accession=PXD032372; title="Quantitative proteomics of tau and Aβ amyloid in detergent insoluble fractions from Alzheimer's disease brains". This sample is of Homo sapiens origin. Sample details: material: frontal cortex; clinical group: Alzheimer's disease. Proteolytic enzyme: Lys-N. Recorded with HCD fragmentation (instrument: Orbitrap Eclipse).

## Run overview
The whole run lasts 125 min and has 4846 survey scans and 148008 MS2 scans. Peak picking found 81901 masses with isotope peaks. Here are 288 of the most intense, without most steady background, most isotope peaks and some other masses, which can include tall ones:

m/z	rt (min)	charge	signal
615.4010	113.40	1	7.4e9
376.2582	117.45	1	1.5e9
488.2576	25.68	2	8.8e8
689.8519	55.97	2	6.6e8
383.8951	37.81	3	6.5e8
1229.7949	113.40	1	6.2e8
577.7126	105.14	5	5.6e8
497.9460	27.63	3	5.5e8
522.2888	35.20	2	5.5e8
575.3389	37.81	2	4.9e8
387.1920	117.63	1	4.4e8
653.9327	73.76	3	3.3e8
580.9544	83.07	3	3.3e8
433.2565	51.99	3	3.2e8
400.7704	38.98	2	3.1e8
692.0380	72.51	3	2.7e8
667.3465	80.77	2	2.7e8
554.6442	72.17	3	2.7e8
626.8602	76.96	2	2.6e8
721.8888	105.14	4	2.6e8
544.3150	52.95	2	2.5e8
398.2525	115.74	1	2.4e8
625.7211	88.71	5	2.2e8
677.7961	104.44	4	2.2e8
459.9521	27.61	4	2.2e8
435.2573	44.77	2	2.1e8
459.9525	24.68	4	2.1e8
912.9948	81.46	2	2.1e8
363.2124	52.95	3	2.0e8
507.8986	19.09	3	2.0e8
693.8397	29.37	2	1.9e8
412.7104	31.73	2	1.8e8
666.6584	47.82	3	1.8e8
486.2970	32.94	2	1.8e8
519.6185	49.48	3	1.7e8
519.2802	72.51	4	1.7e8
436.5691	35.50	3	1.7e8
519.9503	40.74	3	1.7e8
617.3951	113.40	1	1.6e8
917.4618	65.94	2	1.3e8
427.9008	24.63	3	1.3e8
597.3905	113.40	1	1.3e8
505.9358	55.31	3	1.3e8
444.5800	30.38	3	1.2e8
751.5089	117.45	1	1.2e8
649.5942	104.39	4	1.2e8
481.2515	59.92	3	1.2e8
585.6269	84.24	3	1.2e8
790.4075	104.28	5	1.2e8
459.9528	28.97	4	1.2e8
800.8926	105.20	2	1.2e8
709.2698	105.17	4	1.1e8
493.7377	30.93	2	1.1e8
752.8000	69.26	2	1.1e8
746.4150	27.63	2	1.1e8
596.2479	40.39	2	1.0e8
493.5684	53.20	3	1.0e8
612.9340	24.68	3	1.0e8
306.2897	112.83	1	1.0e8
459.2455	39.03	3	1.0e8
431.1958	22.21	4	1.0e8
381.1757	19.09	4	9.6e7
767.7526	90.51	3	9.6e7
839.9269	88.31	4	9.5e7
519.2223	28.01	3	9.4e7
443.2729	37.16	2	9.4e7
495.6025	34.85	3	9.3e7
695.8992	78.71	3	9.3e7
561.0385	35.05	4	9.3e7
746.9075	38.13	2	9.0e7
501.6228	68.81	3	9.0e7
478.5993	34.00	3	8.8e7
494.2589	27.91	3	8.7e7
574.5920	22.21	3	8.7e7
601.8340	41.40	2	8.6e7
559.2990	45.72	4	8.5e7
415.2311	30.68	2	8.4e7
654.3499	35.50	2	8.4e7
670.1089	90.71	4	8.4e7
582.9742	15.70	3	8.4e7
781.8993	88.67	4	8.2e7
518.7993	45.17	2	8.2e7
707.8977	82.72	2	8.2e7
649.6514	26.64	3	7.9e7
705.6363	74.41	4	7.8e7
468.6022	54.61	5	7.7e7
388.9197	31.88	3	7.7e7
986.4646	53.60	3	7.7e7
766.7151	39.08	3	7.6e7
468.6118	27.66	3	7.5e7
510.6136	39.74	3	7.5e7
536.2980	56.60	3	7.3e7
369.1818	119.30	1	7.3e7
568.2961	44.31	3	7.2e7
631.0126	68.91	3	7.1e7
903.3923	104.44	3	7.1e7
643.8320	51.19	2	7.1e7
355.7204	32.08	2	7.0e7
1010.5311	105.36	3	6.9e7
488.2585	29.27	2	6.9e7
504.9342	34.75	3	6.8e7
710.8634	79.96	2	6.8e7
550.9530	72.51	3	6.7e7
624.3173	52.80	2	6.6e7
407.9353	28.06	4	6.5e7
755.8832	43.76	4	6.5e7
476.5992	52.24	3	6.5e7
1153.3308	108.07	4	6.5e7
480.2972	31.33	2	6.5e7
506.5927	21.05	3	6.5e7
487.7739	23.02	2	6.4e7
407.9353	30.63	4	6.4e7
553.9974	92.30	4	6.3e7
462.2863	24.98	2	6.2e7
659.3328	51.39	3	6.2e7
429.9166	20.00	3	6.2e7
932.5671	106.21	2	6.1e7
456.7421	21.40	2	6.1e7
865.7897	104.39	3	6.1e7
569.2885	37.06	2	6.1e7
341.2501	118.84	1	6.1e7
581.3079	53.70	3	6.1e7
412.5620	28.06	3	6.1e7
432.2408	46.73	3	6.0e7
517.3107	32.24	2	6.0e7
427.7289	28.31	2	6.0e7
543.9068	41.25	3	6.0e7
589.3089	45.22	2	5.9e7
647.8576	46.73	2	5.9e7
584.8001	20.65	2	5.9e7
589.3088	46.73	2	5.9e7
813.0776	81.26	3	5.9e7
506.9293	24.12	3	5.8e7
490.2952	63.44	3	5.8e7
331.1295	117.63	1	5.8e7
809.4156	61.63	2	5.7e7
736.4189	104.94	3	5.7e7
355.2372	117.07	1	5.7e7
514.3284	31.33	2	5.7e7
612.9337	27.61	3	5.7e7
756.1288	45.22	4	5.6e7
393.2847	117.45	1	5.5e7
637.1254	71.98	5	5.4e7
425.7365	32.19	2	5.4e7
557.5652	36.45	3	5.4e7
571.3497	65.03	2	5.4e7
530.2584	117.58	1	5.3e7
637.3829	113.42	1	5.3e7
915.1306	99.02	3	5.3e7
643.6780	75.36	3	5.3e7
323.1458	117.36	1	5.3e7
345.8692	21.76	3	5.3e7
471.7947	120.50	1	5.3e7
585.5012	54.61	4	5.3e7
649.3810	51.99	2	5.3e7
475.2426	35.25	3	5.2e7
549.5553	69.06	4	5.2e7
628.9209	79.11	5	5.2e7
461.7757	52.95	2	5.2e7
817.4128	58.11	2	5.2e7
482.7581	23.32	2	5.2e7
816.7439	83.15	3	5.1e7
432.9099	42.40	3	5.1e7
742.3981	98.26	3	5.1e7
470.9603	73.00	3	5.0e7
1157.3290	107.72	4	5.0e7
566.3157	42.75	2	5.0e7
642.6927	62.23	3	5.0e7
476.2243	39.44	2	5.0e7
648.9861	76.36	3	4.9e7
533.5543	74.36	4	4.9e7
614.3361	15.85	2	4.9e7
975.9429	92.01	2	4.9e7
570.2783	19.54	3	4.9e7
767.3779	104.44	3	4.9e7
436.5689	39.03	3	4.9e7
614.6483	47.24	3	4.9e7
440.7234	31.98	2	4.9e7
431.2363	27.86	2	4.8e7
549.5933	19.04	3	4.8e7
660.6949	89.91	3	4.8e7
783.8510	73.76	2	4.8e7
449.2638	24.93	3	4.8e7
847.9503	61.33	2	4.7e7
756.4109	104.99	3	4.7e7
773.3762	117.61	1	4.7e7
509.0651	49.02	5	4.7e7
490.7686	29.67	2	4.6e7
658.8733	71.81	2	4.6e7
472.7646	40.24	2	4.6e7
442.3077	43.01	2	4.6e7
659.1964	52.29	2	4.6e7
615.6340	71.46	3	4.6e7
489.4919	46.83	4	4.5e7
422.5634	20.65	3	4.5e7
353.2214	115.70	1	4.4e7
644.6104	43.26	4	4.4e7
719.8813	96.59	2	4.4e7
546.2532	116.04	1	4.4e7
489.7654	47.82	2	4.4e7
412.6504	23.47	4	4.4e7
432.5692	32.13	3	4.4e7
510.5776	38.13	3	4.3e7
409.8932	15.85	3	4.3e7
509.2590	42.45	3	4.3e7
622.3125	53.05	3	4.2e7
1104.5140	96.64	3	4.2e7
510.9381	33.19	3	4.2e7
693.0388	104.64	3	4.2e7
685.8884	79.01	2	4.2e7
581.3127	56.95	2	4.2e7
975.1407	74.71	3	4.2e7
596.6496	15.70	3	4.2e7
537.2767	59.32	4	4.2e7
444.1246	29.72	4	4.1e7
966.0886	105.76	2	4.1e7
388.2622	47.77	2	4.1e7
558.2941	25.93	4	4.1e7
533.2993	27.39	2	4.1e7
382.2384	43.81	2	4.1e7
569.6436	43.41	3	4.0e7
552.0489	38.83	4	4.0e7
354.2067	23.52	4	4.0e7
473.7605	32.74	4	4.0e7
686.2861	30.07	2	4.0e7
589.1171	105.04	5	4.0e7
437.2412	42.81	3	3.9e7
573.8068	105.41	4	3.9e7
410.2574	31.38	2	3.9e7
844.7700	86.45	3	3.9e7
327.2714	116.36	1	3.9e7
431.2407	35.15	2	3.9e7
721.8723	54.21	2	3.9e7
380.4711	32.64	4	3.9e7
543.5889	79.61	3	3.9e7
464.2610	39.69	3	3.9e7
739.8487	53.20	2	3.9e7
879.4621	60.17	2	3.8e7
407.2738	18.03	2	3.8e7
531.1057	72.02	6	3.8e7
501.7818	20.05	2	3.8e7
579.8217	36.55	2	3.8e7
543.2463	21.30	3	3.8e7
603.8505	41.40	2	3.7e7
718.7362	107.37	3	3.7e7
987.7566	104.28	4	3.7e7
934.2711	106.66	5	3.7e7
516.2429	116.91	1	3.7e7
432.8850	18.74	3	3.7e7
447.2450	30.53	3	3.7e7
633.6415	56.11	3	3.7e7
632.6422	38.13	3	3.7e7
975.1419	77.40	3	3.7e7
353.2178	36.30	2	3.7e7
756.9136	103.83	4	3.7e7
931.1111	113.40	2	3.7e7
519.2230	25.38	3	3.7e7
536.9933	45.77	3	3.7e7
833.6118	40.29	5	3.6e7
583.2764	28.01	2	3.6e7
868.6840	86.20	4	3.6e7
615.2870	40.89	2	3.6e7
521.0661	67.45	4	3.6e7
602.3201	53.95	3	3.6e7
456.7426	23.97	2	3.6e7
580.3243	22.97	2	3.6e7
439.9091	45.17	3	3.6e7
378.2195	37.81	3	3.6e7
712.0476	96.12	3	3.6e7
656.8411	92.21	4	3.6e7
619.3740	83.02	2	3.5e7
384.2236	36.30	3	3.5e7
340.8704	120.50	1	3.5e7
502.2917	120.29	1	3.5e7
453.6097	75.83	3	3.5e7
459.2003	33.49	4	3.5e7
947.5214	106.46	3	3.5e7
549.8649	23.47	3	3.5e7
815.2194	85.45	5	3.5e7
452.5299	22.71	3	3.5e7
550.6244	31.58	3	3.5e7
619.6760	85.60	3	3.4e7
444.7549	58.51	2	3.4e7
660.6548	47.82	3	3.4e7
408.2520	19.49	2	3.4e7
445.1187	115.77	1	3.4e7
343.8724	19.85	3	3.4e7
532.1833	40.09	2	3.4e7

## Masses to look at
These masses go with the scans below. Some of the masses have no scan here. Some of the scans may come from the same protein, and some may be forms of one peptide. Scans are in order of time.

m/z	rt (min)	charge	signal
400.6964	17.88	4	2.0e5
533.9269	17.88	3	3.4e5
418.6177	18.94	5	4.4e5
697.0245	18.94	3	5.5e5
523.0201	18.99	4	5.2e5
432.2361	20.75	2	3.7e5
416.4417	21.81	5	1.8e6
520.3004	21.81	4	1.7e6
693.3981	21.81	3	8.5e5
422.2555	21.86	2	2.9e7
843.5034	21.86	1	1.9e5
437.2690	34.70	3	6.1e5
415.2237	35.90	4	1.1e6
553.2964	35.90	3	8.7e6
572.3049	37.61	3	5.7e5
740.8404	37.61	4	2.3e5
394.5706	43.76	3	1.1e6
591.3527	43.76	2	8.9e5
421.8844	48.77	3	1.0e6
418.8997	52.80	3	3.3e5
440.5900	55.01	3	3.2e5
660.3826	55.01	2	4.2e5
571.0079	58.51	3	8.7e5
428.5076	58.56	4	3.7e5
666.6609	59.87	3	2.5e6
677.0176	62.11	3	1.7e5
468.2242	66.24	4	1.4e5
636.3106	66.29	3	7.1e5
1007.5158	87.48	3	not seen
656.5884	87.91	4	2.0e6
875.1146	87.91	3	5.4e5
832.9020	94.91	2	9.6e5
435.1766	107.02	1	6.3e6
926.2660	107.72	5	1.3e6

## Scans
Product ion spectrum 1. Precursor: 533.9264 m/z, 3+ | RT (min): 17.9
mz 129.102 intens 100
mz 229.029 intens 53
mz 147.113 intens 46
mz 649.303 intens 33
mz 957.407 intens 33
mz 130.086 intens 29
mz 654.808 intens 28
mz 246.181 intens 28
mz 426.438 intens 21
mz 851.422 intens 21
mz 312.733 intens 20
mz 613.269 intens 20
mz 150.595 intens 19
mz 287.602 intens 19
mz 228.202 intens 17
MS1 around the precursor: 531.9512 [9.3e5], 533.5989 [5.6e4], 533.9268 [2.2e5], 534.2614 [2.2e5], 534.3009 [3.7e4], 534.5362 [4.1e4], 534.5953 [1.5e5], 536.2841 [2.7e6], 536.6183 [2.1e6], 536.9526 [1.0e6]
Peak identities:
* 129.10 = y1-H2O+
* 147.11 = y1+
* 649.30 = y5+
* 957.41 = y8+
* 130.09 = y1-NH3+
* 654.81 = y11++
* 246.18 = y2+
* 613.27 = b10++
Match: KYHTINGHNC(+57.02)EVK
Confidence: 99%

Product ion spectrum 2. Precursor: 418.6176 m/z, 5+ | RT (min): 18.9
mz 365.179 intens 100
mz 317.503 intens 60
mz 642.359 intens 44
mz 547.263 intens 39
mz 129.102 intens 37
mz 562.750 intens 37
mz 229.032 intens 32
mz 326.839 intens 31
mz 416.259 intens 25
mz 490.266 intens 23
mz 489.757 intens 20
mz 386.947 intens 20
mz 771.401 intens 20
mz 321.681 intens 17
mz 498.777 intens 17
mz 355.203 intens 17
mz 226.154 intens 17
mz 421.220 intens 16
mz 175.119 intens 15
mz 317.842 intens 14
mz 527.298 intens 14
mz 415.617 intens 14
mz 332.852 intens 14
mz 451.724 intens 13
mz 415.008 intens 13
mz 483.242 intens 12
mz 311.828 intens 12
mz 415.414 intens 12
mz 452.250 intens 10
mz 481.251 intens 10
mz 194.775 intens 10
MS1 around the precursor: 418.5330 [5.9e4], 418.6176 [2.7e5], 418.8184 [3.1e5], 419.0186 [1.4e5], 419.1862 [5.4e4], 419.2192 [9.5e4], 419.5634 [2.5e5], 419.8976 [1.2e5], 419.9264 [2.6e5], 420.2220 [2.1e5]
Peak identities:
* 365.18 = b9+++
* 642.36 = y5+
* 547.26 = b9++
* 326.84 = b8+++
* 416.26 = y3+
* 490.27 = y8-NH3++
* 489.76 = b8++
* 771.40 = y6+
* 321.68 = y5++
* 498.78 = y8++
* 226.15 = b3-H2O++
* 421.22 = b7++
* 175.12 = y1+
* 527.30 = y4-H2O+
* 332.85 = y8+++
* 483.24 = b12+++
* 452.25 = PKEP internal
Match: RRRGEEGHDPKEPEQLR
Confidence: 90%

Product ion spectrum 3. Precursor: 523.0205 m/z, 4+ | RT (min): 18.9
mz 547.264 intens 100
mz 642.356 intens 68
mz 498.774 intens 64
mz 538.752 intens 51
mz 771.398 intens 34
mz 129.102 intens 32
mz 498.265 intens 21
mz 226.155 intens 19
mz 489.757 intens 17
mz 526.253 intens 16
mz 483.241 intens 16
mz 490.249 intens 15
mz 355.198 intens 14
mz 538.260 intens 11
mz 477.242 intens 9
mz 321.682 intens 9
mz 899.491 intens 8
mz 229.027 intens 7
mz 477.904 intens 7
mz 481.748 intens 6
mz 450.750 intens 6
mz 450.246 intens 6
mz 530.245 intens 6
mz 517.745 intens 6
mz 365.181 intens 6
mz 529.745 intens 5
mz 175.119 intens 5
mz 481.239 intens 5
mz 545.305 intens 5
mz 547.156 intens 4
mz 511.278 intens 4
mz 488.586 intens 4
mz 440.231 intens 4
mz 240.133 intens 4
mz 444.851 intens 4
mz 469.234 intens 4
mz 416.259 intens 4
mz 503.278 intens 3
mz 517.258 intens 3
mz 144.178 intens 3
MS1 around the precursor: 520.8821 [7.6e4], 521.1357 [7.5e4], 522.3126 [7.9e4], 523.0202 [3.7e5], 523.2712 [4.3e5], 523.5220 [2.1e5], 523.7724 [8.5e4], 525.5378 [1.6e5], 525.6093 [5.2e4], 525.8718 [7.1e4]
Same neutral mass as scan 2, at another charge and at about the same time. Shared peaks include that scan's b9+++, b12+++, y1+, y3+, y5+, y5++, y6+ and y8++.
Peak identities:
* 547.26 = b9++
* 642.36 = y5+
* 498.77 = y8++
* 538.75 = b9-NH3++
* 771.40 = y6+
* 226.16 = b3-H2O++
* 489.76 = b8++
* 483.24 = b12+++
* 355.20 = PKE internal
* 538.26 = b9-H2O++
* 321.68 = y5++
* 899.49 = y7+
* 450.75 = y7++ iso1
* 450.25 = y7++
* 365.18 = b9+++
* 175.12 = y1+
* 481.24 = b8-NH3++
* 545.31 = y4+
* 440.23 = b11+++
* 416.26 = y3+
Match: RRRGEEGHDPKEPEQLR
Confidence: 99%

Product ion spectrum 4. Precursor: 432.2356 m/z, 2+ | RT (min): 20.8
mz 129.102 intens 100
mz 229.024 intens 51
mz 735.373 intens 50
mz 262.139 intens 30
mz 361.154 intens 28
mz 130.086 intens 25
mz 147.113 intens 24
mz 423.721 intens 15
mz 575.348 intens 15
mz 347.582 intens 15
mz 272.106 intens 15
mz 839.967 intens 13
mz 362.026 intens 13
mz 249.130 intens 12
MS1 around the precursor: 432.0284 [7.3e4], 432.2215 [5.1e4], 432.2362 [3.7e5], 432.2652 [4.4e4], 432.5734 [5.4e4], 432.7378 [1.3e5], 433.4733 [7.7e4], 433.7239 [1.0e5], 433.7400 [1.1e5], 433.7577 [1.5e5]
Peak identities:
* 129.10 = y1-H2O+
* 735.37 = y6+
* 262.14 = y2+
* 361.15 = C(+57.02)SL internal
* 130.09 = y1-NH3+
* 147.11 = y1+
* 423.72 = precursor-NH3++
* 575.35 = y5+
* 272.11 = b2-NH3+
Match: KC(+57.02)SLIDK
Confidence: 99%

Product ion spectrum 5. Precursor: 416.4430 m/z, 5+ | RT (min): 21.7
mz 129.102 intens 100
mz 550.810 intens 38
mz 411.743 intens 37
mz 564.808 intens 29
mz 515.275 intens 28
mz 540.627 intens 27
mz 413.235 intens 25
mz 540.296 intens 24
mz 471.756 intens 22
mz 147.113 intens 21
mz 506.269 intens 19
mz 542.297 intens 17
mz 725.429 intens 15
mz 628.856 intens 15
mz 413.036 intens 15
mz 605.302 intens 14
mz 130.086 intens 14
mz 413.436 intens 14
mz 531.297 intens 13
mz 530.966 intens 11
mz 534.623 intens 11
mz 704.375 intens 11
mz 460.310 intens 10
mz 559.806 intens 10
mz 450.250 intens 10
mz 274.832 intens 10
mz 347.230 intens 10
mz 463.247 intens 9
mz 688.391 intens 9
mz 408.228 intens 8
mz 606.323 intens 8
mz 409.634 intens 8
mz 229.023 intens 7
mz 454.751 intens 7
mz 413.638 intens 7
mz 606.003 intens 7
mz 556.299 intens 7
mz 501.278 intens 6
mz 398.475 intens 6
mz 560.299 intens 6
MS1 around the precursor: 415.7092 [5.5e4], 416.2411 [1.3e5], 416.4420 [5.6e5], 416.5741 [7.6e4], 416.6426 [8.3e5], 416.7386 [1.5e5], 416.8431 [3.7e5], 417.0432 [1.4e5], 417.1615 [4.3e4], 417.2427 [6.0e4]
Peak identities:
* 129.10 = y1-H2O+
* 411.74 = y8++
* 564.81 = b10++
* 515.28 = b9++
* 540.63 = b15+++ iso1
* 413.24 = precursor-NH3^5 iso1
* 540.30 = b15+++
* 471.76 = b8++
* 147.11 = y1+
* 506.27 = b9-H2O++
* 725.43 = y7+
* 628.86 = b11++
* 413.04 = precursor-NH3^5
* 130.09 = y1-NH3+
* 413.44 = precursor-NH3^5 iso2
* 460.31 = y4+
* 274.83 = y8+++
* 347.23 = y3+
* 463.25 = b8-NH3++
* 413.64 = precursor-NH3^5 iso3
* 556.30 = b10-NH3++
Match: KRAVSREDSVKPGAHLTVK
Confidence: 90%

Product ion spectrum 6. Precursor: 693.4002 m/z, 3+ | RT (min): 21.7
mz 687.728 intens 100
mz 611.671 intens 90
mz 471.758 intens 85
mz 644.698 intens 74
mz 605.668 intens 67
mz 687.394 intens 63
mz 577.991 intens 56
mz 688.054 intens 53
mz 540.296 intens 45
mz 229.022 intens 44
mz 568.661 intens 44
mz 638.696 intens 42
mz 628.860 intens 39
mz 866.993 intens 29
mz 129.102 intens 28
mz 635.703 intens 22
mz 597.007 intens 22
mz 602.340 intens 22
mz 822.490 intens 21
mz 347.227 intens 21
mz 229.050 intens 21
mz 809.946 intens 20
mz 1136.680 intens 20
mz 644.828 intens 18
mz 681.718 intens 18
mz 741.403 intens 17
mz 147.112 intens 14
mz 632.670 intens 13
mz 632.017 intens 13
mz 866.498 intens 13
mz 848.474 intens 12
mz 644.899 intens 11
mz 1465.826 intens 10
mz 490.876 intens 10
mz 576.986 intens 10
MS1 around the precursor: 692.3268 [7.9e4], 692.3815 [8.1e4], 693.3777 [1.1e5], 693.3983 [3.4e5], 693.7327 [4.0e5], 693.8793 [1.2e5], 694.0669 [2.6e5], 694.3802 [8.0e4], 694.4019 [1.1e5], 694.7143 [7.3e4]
Same neutral mass as scan 5, in a different charge state and at about the same time. Recurring here: scan 5's b8++, b11++, y1+ and y3+.
Peak identities:
* 687.73 = precursor-NH3+++
* 471.76 = b8++
* 687.39 = precursor-H2O+++
* 628.86 = b11++
* 129.10 = y1-H2O+
* 822.49 = y8+
* 347.23 = y3+
* 809.95 = b15++
* 1136.68 = y11+
* 741.40 = b14++
* 147.11 = y1+
* 866.50 = b16++
Match: KRAVSREDSVKPGAHLTVK
Confidence: 90%

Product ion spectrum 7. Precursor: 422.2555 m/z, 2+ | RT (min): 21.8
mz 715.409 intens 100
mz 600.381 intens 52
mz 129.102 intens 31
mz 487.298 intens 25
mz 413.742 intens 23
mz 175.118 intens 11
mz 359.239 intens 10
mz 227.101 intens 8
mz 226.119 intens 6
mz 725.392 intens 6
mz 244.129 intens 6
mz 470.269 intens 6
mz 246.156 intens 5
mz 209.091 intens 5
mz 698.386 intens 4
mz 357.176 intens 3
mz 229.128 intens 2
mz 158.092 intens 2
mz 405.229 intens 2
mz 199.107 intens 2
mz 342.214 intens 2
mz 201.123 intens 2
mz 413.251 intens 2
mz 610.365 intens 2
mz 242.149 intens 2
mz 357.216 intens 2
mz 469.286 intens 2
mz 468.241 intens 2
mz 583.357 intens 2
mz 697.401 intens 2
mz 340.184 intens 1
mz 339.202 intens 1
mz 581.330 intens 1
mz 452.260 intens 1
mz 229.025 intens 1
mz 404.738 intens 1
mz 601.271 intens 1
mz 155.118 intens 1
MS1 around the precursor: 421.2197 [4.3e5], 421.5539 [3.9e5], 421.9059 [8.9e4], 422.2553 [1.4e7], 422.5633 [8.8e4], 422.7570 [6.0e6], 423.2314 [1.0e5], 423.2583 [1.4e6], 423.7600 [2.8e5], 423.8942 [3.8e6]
Peak identities:
* 715.41 = y6+
* 600.38 = y5+
* 487.30 = y4+
* 413.74 = precursor-NH3++
* 175.12 = y1+
* 359.24 = y3+
* 227.10 = b2-NH3+
* 226.12 = b2-H2O+
* 244.13 = b2+
* 470.27 = y4-NH3+
* 246.16 = y2+
* 698.39 = y6-NH3+
* 357.18 = DIQ internal
* 229.13 = y2-NH3+
* 158.09 = y1-NH3+
* 342.21 = y3-NH3+
* 413.25 = precursor-H2O++
* 242.15 = IQ internal
* 357.22 = b3+
* 469.29 = y4-H2O+
* 468.24 = b4-NH3+
* 583.36 = y5-NH3+
* 697.40 = y6-H2O+
* 340.18 = b3-NH3+
* 339.20 = b3-H2O+
* 581.33 = b5-NH3+
Match: KDIQLAR
Confidence: 85%
Alternative assignments: KDIGAIAR (prob. 5%)
The evidence is split between these peptides.

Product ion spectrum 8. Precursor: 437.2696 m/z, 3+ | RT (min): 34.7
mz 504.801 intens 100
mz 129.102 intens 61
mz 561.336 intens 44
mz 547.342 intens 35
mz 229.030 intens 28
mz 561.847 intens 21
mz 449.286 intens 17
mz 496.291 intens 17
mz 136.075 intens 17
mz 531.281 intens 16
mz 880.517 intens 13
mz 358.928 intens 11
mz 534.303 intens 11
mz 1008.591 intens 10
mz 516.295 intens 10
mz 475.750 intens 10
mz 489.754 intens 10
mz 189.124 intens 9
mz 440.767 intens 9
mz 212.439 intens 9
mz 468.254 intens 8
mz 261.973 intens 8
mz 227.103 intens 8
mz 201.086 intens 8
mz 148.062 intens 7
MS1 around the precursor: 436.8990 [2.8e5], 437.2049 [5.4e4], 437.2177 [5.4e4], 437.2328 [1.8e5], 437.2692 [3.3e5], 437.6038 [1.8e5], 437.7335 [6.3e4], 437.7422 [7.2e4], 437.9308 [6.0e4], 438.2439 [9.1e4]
Peak identities:
* 504.80 = b9++
* 129.10 = b2++
* 561.34 = b10++
* 496.29 = b9-NH3++
* 1008.59 = b9+
* 189.12 = y2+
* 440.77 = b8++
* 227.10 = PE internal
Match: KKAGRIPEQILG
Confidence: 90%

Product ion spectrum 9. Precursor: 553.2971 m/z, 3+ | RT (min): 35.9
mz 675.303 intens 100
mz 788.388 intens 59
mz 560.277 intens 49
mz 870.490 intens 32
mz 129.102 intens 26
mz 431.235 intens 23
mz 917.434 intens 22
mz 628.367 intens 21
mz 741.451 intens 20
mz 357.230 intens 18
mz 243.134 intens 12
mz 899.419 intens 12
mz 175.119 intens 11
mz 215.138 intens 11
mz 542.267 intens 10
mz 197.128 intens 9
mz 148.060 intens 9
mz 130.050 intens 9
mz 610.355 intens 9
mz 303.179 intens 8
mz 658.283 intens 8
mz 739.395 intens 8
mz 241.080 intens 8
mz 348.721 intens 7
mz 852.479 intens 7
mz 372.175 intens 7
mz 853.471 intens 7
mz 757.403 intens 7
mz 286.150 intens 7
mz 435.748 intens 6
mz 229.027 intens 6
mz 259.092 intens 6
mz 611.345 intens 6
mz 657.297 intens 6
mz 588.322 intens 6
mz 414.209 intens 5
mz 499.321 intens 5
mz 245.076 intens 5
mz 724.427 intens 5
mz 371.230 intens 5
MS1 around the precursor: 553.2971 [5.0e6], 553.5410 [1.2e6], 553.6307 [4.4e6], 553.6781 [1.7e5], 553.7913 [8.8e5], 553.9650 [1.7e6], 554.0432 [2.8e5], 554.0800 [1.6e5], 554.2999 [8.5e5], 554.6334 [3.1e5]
Peak identities:
* 675.30 = y5+
* 788.39 = y6+
* 560.28 = y4+
* 870.49 = b7+
* 129.10 = b2++
* 431.24 = y3+
* 917.43 = y7+
* 628.37 = b5+
* 741.45 = b6+
* 243.13 = LE internal
* 899.42 = y7-H2O+
* 175.12 = y1+
* 215.14 = LE-CO internal
* 542.27 = y4-H2O+
* 610.36 = b5-H2O+
* 303.18 = y2+
* 658.28 = y5-NH3+
* 241.08 = EE-H2O internal
* 852.48 = b7-H2O+
* 372.18 = LEE internal
* 853.47 = b7-NH3+
* 286.15 = y2-NH3+
* 435.75 = b7++
* 259.09 = EE internal
* 611.35 = b5-NH3+
* 657.30 = y5-H2O+
* 414.21 = y3-NH3+
* 499.32 = b4+
* 245.08 = DE internal
* 724.43 = b6-NH3+
* 371.23 = b6++
Match: KKLEELELDEQQR
Confidence: 99%

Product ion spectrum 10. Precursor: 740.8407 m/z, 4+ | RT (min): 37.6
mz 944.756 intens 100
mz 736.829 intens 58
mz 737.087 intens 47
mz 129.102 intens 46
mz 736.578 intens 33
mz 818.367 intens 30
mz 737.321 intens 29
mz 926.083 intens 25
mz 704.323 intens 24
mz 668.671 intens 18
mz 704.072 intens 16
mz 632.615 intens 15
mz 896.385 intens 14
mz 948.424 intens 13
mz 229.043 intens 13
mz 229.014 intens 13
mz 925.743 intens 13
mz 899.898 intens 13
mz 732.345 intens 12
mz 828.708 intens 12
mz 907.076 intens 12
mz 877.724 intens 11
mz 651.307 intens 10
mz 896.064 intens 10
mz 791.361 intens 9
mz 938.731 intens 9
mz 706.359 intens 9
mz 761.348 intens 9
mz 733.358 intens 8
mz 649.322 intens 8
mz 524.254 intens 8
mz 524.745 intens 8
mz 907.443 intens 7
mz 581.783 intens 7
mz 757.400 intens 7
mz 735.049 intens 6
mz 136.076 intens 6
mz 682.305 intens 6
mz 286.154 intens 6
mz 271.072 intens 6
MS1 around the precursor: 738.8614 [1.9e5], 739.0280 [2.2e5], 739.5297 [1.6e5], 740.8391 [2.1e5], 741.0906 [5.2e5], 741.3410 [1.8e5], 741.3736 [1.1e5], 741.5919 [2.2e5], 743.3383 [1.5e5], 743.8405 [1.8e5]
Peak identities:
* 944.76 = y31+++
* 736.83 = precursor-NH3++++ iso1
* 737.09 = precursor-NH3++++ iso2
* 736.58 = precursor-NH3++++
* 818.37 = y18++
* 926.08 = y30+++ iso1
* 632.62 = y20+++
* 948.42 = y20++
* 925.74 = y30+++
* 899.90 = y19++
* 828.71 = y27+++
* 877.72 = y28+++
* 651.31 = y14++
* 761.35 = y16++
* 524.25 = b12-H2O++
* 524.75 = b12-NH3++
* 581.78 = b13++
* 136.08 = imm. Y
Match: KGGSFGGRSSGSPYGGGYGSGGGSGGYGSRRF
Confidence: 90%

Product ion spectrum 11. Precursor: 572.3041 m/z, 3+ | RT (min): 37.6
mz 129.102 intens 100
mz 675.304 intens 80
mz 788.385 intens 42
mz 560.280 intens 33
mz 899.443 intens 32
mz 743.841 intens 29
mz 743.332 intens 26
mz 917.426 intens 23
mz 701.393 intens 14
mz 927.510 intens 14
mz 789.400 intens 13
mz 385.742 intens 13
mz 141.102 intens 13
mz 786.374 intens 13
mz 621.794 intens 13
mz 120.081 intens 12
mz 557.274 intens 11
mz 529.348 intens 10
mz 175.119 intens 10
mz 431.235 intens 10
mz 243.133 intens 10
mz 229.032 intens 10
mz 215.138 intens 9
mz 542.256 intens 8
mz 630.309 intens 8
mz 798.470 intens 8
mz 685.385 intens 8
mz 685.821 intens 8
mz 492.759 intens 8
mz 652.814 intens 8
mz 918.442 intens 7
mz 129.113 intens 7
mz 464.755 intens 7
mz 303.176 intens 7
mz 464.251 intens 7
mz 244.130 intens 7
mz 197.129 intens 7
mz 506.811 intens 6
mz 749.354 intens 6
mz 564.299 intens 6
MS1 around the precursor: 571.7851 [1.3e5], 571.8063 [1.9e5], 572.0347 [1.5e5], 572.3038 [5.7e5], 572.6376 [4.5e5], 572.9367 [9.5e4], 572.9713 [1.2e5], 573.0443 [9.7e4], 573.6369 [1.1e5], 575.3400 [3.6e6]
Peak identities:
* 675.30 = y5+
* 788.39 = y6+
* 560.28 = y4+
* 917.43 = y7+
* 927.51 = b7+
* 175.12 = y1+
* 431.24 = y3+
* 798.47 = b6+
* 685.39 = b5+
* 129.11 = imm. R
* 303.18 = y2+
Match: KK(+57.02)LEELELDEQQR
Confidence: 30%
Alternative assignments: KKLE(+57.02)ELELDEQQR (prob. 20%); KKLEE(+57.02)LELDEQQR (prob. 20%); anything else (prob. 30%)
The site of the modification is ambiguous.

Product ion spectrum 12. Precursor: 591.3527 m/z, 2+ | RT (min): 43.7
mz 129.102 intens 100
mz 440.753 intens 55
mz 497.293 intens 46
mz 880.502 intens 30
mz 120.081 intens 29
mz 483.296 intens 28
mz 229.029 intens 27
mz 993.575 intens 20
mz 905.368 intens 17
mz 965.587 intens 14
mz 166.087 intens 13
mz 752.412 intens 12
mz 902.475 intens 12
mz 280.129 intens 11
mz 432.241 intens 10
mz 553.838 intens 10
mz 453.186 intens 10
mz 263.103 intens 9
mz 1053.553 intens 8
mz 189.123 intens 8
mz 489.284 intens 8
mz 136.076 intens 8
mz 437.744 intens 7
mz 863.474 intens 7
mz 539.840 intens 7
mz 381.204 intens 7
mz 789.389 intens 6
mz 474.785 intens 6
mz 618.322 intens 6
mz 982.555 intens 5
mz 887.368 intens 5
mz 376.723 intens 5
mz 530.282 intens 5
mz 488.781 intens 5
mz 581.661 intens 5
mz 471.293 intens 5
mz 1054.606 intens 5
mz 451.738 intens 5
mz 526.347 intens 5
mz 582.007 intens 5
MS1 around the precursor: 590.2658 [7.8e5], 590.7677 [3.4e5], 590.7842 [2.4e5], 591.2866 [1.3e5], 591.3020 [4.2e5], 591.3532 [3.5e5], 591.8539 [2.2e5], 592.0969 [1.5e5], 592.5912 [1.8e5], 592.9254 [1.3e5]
Compared with scan 8, this peptide measures about 128.10 Da lighter. The peaks in common include scan 8's y2+. Moved by the same mass, divided by the ion's charge: scan 8's b8++ to 376.72 (b7++ here), b9+ to 880.50 (b8+ here), b9++ to 440.75 (b8++ here), b10++ to 497.29 (b9++ here).
Peak identities:
* 440.75 = b8++
* 497.29 = b9++
* 880.50 = b8+
* 993.58 = b9+
* 965.59 = a9+
* 752.41 = y7-NH3+
* 432.24 = b8-NH3++
* 553.84 = b10++
* 189.12 = y2+
* 863.47 = b8-NH3+
* 982.56 = y9+
* 376.72 = b7++
* 488.78 = b9-NH3++
* 526.35 = b5+
Match: KAGRIPEQILG
Confidence: 99%

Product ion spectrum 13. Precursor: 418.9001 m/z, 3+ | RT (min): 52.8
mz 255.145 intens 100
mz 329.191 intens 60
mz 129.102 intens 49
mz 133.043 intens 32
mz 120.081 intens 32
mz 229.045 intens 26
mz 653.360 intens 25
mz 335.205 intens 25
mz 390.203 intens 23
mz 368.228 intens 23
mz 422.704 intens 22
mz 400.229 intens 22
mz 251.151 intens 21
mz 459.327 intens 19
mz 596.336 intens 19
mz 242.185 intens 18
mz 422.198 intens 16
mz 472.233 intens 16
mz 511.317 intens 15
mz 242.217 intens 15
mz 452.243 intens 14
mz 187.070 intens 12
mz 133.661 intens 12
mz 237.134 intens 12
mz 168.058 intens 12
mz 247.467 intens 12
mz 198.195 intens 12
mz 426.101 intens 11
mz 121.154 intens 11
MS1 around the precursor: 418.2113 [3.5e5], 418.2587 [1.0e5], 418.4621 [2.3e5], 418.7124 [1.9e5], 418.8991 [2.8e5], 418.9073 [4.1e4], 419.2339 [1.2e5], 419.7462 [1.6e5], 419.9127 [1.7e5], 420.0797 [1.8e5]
Peak identities:
* 255.15 = y2+
* 133.04 = imm. C(cam)
* 653.36 = y6+
* 368.23 = y3+
* 596.34 = y5+
* 242.19 = b2+
* 237.13 = y2-H2O+
Match: KILSC(+57.02)GEVIHV
Confidence: 99%

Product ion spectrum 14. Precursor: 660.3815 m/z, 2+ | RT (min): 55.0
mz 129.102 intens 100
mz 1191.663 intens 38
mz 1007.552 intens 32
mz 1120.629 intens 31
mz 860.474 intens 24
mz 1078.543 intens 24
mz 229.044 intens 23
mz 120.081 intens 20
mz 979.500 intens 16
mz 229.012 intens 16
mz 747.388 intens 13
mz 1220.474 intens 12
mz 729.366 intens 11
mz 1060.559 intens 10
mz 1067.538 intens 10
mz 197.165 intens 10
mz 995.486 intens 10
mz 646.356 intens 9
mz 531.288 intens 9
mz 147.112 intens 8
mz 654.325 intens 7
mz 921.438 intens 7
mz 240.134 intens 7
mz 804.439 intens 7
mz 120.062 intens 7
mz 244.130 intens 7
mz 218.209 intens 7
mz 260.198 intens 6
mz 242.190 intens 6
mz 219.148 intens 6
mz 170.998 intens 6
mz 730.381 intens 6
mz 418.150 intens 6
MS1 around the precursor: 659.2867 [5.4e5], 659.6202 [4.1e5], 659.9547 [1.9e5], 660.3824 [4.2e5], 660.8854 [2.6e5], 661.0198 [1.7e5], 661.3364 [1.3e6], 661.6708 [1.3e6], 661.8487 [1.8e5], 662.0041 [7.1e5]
Peak identities:
* 129.10 = y1-H2O+
* 1191.66 = y10+
* 1007.55 = y8+
* 1120.63 = y9+
* 860.47 = y7+
* 120.08 = imm. F
* 747.39 = y6+
* 1060.56 = b9+
* 147.11 = y1+
* 260.20 = y2+
Match: KALFLETEQLK
Confidence: 99%

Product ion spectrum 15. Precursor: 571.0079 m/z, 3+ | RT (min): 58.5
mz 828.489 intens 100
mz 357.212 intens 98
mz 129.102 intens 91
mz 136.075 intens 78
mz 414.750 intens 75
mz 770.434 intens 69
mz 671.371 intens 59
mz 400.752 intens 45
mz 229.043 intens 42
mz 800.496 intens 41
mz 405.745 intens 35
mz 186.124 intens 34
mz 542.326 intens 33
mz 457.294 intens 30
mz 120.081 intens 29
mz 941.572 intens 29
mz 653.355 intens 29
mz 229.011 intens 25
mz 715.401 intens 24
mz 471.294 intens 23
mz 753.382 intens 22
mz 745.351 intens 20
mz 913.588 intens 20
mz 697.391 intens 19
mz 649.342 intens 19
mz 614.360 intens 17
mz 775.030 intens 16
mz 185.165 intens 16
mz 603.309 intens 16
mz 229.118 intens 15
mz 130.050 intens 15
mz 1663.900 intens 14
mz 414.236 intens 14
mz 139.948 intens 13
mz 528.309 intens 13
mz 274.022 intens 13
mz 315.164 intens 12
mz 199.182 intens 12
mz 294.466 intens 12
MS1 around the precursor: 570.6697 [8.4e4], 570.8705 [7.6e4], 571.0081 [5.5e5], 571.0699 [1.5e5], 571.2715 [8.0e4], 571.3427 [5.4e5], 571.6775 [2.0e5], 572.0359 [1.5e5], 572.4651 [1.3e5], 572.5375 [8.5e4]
Peak identities:
* 828.49 = b7+
* 357.21 = y3+
* 414.75 = b7++
* 770.43 = y7+
* 671.37 = y6+
* 800.50 = a7+
* 405.75 = b7-H2O++
* 186.12 = GK internal
* 542.33 = y5+
* 941.57 = b8+
* 653.36 = y6-H2O+
* 715.40 = b6+
* 471.29 = b8++
* 697.39 = b6-H2O+
* 614.36 = b5+
* 229.12 = VE internal
* 414.24 = VEGK internal
* 528.31 = y14+++
* 315.16 = EGK internal
Match: KRESLTLIVEGKPQI
Confidence: 99%

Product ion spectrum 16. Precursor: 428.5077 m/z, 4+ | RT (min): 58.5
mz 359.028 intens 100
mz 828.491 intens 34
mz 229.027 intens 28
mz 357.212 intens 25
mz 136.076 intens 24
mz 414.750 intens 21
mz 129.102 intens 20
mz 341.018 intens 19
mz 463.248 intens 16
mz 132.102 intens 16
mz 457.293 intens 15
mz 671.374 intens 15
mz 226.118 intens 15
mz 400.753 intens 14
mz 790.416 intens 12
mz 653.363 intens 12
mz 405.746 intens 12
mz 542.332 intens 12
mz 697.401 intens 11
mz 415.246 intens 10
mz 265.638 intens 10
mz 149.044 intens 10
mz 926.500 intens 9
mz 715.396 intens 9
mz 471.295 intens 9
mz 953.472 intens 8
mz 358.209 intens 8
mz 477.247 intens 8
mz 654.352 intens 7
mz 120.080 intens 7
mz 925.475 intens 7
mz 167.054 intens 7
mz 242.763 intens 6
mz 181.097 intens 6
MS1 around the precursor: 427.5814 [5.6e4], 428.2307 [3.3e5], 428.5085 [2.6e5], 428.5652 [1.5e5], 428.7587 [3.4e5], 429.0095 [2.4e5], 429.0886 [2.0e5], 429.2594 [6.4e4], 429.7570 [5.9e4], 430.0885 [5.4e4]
The same neutral mass as scan 15, at another charge and at about the same time. The peaks in common include that scan's b7+, b7++, b8++, y3+, y5+ and y6+.
Peak identities:
* 828.49 = b7+
* 357.21 = y3+
* 414.75 = b7++
* 132.10 = y1+
* 671.37 = y6+
* 653.36 = y6-H2O+
* 405.75 = b7-H2O++
* 542.33 = y5+
* 697.40 = b6-H2O+
* 471.30 = b8++
* 358.21 = b6++
* 654.35 = y6-NH3+
Match: KRESLTLIVEGKPQI
Confidence: 99%

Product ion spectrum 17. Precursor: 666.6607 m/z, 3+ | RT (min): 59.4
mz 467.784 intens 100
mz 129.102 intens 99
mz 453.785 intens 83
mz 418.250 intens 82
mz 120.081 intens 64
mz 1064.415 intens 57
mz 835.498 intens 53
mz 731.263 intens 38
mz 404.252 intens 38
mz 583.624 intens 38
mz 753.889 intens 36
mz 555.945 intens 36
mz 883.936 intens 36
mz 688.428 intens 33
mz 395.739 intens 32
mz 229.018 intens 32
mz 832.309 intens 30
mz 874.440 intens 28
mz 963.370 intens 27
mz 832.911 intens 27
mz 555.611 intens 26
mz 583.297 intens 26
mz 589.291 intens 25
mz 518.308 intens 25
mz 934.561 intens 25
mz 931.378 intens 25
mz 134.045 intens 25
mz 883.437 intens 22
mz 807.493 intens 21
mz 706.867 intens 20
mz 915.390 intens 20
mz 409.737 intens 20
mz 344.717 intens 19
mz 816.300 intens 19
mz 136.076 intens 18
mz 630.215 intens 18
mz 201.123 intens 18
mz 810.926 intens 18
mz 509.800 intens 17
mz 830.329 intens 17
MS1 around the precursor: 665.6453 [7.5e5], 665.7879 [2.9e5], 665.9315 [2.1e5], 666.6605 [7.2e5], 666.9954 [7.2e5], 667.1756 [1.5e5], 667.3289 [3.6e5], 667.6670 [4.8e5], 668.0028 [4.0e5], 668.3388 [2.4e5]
Peak identities:
* 467.78 = b8++
* 129.10 = b2++
* 418.25 = b7++
* 120.08 = imm. F
* 1064.42 = y9+
* 835.50 = b7+
* 883.94 = b15++ iso1
* 688.43 = b6+
* 963.37 = y8+
* 832.91 = b14++
* 518.31 = b9++
* 934.56 = b8+
* 134.05 = y1+
* 883.44 = b15++
* 807.49 = a7+
* 706.87 = b12++
* 409.74 = b7-NH3++
* 344.72 = b6++
* 816.30 = y7+
* 201.12 = VT internal
* 509.80 = b9-NH3++
Match: KKRGFAFVTFDDHDTVD
Confidence: 99%

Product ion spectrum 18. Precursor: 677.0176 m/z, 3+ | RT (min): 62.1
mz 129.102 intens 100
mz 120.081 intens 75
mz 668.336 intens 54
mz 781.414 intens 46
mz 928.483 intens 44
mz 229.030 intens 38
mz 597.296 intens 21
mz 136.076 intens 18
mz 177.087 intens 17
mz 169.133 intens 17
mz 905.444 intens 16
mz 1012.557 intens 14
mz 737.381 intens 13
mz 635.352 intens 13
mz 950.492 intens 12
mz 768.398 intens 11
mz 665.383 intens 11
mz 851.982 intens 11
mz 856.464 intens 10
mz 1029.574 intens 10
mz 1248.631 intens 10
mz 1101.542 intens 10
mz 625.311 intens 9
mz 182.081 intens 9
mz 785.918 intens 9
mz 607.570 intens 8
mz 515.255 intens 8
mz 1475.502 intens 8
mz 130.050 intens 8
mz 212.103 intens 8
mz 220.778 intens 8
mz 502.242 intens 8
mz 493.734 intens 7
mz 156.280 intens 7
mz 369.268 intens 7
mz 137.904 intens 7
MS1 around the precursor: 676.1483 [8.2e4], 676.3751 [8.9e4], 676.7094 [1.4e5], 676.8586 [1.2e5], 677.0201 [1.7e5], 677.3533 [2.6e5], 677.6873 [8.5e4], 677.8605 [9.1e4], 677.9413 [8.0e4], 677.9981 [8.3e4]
Peak identities:
* 120.08 = imm. F
* 668.34 = y6+
* 781.41 = y7+
* 928.48 = y8+
* 597.30 = y5+
* 136.08 = imm. Y
* 905.44 = b8+
* 1248.63 = b11+
* 1101.54 = b10+
Match: KYEKPDGSPVFIAFRSST
Confidence: 90%

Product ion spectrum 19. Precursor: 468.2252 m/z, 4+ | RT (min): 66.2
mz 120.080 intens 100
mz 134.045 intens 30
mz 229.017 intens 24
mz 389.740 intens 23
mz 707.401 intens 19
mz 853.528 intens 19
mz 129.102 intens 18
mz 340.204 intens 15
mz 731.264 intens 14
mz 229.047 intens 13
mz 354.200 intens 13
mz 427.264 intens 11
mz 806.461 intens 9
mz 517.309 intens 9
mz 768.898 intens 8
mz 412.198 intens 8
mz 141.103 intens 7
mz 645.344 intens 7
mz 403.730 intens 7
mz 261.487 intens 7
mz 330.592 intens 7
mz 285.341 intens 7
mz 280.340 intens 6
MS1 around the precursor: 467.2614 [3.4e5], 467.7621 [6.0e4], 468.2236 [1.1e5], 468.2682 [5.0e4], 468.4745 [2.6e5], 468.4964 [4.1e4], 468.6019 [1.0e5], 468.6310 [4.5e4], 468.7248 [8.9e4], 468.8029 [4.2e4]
Compared with scan 17, this peptide measures about 128.09 Da lighter. Recurring here: that scan's y1+. Moved by the same mass, divided by the ion's charge: that scan's b7+ to 707.40 (b6+ here), b7++ to 354.20 (b6++ here), b8+ to 806.46 (b7+ here), b8++ to 403.73 (b7++ here).
Peak identities:
* 120.08 = imm. F
* 134.05 = y1+
* 707.40 = b6+
* 354.20 = b6++
* 806.46 = b7+
* 403.73 = b7++
Match: KRGFAFVTFDDHDTVD
Confidence: 60%
Alternative assignments: anything else (prob. 40%)

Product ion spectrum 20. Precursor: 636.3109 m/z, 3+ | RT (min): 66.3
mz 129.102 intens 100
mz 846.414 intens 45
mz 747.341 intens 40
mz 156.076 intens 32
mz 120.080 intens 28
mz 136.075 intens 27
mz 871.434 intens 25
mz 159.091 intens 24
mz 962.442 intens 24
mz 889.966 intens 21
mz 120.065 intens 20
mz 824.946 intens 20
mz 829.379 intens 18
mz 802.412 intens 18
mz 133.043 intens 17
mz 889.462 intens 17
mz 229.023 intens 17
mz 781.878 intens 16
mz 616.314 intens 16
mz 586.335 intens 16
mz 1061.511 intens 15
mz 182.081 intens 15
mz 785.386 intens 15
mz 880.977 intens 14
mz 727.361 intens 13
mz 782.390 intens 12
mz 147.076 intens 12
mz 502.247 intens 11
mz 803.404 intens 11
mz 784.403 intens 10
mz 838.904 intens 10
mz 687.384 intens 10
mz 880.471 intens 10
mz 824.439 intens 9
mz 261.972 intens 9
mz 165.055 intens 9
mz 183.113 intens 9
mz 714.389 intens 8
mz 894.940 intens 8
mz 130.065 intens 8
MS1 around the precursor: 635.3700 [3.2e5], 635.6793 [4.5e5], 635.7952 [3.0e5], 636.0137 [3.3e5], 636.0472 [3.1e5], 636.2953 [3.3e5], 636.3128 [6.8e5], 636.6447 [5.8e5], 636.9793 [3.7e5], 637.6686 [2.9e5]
Peak identities:
* 846.41 = y7+
* 747.34 = y6+
* 159.09 = imm. W
* 962.44 = b8+
* 120.07 = y1+
* 829.38 = y7-NH3+
* 802.41 = b7+
* 133.04 = imm. C(cam)
* 781.88 = b13++
* 616.31 = y5+
* 586.34 = b5+
* 1061.51 = b9+
* 785.39 = b7-NH3+
* 502.25 = VMRD internal
* 784.40 = b7-H2O+
* 687.38 = b6+
Match: KWGTLTDC(+57.02)VVMRDPQT
Confidence: 99%

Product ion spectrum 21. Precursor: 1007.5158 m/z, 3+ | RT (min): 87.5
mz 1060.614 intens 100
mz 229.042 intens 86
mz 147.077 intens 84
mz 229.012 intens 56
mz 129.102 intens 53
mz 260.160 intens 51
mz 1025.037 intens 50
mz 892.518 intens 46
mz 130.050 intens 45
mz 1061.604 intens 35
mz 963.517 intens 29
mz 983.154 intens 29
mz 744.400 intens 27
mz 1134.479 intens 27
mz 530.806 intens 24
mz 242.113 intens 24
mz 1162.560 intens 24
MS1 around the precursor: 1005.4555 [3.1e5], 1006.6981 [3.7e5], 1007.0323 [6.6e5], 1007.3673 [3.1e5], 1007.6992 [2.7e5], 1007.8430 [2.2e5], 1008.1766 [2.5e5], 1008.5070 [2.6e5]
Peak identities:
* 1060.61 = b10+
* 147.08 = y1+
* 260.16 = y2+
* 892.52 = b8+
* 130.05 = y1-NH3+
* 744.40 = b15++
* 530.81 = b10++
* 1162.56 = y11+
Match: KPTPIQLNPAPDGSAVNGTSSAETNLEALQ
Confidence: 60%
Alternative assignments: anything else (prob. 40%)

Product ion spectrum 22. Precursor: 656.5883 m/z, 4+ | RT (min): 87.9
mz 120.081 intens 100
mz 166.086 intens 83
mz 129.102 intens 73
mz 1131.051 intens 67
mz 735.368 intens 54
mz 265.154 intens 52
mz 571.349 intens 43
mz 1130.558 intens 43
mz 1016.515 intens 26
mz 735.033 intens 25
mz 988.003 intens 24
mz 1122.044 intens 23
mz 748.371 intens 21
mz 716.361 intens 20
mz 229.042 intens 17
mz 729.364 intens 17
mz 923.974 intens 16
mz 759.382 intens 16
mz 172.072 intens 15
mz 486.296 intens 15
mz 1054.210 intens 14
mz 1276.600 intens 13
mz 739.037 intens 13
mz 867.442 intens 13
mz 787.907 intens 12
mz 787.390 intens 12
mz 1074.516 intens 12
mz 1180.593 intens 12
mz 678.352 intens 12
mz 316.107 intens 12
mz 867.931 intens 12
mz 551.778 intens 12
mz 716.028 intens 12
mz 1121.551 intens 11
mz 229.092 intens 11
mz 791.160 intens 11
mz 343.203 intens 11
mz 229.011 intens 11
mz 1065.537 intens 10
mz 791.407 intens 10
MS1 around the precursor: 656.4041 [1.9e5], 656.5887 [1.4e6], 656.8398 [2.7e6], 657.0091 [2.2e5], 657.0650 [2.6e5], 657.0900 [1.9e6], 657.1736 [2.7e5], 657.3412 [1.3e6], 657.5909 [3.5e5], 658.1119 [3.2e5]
Peak identities:
* 120.08 = imm. F
* 166.09 = y1+
* 1131.05 = b22++ iso1
* 735.37 = b21+++ iso1
* 265.15 = y2+
* 1130.56 = b22++
* 1016.52 = b19++
* 735.03 = b21+++
* 988.00 = b18++
* 1122.04 = b22-NH3++
* 716.36 = b20+++ iso1
* 923.97 = b16++
* 172.07 = GN internal
* 1276.60 = b11+
* 716.03 = b20+++
* 1121.55 = b22-H2O++
* 229.09 = GNG internal
Match: KVGELKDDDFEKISELGAGNGGVVF
Confidence: 90%

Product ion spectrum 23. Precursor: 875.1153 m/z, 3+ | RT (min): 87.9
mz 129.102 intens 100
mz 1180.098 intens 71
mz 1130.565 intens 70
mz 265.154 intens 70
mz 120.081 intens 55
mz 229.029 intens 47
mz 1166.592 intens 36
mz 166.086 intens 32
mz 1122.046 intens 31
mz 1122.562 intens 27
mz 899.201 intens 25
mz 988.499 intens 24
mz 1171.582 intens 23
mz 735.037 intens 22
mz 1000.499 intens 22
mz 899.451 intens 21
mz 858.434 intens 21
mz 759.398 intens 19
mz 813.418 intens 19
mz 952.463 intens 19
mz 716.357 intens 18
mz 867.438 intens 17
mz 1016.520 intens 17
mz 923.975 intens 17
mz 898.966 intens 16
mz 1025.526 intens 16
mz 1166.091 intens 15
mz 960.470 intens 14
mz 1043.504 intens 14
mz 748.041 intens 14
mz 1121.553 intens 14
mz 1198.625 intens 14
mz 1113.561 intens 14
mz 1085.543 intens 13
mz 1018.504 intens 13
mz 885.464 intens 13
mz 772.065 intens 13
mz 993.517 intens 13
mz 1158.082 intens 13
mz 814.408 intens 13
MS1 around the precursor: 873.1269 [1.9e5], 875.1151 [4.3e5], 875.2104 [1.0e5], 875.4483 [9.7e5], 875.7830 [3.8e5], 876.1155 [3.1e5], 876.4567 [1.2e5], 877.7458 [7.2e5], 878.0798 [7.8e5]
Same neutral mass as scan 22, in a different charge state and at about the same time. Recurring here: scan 22's b16++, b19++, b22++, y1+ and y2+.
Peak identities:
* 1180.10 = b23++
* 1130.57 = b22++
* 265.15 = y2+
* 120.08 = imm. F
* 166.09 = y1+
* 1122.05 = b22-NH3++
* 1171.58 = b23-NH3++
* 1000.50 = b9+
* 858.43 = b15-H2O++
* 759.40 = b13++
* 867.44 = b15++
* 1016.52 = b19++
* 923.98 = b16++
* 1121.55 = b22-H2O++
* 885.46 = b8+
Match: KVGELKDDDFEKISELGAGNGGVVF
Confidence: 90%

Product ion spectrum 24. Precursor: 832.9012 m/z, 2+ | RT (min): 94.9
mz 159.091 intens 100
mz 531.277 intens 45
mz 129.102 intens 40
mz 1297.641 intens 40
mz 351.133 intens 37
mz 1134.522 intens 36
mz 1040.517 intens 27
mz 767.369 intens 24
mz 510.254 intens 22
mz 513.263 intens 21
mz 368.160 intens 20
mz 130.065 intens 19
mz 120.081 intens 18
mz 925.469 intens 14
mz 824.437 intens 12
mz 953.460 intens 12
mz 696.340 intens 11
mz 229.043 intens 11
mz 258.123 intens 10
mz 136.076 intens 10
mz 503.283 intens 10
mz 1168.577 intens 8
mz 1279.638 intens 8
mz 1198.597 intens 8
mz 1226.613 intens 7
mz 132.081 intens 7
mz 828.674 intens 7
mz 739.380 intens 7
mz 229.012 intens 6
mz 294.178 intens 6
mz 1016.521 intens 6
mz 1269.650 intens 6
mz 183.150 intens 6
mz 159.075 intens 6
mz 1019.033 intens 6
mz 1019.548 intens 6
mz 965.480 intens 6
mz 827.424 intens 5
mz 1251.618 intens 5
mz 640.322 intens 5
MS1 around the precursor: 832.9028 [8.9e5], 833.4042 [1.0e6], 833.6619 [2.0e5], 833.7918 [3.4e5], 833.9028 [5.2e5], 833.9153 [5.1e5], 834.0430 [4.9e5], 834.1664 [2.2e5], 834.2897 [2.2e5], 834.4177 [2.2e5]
Peak identities:
* 159.09 = imm. W
* 531.28 = b5+
* 1297.64 = b12+
* 1134.52 = y9+
* 1040.52 = b10+
* 510.25 = PPVTD internal
* 513.26 = b5-H2O+
* 368.16 = y2+
* 258.12 = WA internal
* 136.08 = imm. Y
* 503.28 = a5+
* 1279.64 = b12-H2O+
* 1226.61 = b11+
* 294.18 = VPP internal
* 1269.65 = a12+
* 640.32 = b12-H2O++
Match: KSESVPPVTDWAWY
Confidence: 90%

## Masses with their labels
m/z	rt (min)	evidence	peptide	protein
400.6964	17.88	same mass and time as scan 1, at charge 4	KYHTINGHNC(+57.02)EVK	HNRNPA3
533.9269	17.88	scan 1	KYHTINGHNC(+57.02)EVK	HNRNPA3
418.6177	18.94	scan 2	RRRGEEGHDPKEPEQLR	HNRNPA3
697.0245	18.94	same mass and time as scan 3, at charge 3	RRRGEEGHDPKEPEQLR	HNRNPA3
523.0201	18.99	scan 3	RRRGEEGHDPKEPEQLR	HNRNPA3
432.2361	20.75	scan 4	KC(+57.02)SLIDK	ALCAM
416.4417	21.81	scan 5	KRAVSREDSVKPGAHLTVK	HNRNPA3
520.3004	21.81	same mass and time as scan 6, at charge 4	KRAVSREDSVKPGAHLTVK	HNRNPA3
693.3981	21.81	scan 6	KRAVSREDSVKPGAHLTVK	HNRNPA3
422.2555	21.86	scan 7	KDIQLAR	-
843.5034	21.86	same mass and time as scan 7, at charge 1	KDIQLAR	-
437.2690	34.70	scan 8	KKAGRIPEQILG	MAP2K1
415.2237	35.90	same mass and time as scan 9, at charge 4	KKLEELELDEQQR	MAP2K1
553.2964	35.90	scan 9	KKLEELELDEQQR	MAP2K1
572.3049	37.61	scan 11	KK(+57.02)LEELELDEQQR (only a guess)	MAP2K1, if the peptide is right
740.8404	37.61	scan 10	KGGSFGGRSSGSPYGGGYGSGGGSGGYGSRRF	HNRNPA3
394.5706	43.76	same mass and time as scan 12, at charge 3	KAGRIPEQILG	MAP2K1
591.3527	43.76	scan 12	KAGRIPEQILG	MAP2K1
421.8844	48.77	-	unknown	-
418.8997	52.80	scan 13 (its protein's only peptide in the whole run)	KILSC(+57.02)GEVIHV	PPA2 (rests on one peptide)
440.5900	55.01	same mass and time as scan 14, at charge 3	KALFLETEQLK	ALCAM
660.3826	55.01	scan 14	KALFLETEQLK	ALCAM
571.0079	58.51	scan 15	KRESLTLIVEGKPQI	ALCAM
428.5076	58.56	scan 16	KRESLTLIVEGKPQI	ALCAM
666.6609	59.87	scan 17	KKRGFAFVTFDDHDTVD	HNRNPA3
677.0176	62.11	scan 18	KYEKPDGSPVFIAFRSST	ALCAM
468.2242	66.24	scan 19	KRGFAFVTFDDHDTVD (uncertain)	HNRNPA3, if the peptide is right
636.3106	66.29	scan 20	KWGTLTDC(+57.02)VVMRDPQT	HNRNPA3
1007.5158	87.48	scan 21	KPTPIQLNPAPDGSAVNGTSSAETNLEALQ (uncertain)	MAP2K1, if the peptide is right
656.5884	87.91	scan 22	KVGELKDDDFEKISELGAGNGGVVF	MAP2K1
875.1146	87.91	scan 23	KVGELKDDDFEKISELGAGNGGVVF	MAP2K1
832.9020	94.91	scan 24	KSESVPPVTDWAWY	BSG
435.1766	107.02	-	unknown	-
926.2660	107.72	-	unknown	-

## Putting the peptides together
- Scans 1, 2, 3, 5, 6, 10, 17 and 20: 6 peptides of Heterogeneous nuclear ribonucleoprotein A3 (HNRNPA3, P51991). These scans cover residues 19-35, 57-72, 108-126, 165-181, 187-199 and 347-378 of its 378 residues. Scan 19 may belong here too.
- Scans 4, 14, 15, 16 and 18: 4 peptides of CD166 antigen (ALCAM, Q13740). These scans cover residues 57-74, 142-152, 312-318 and 404-418 of its 583 residues.
- Scans 8, 9, 12, 22 and 23: 4 peptides of Dual specificity mitogen-activated protein kinase kinase 1 (MAP2K1, Q02750). These scans cover residues 35-47, 59-83 and 156-167 of its 393 residues. Scans 11 and 21 may belong here too.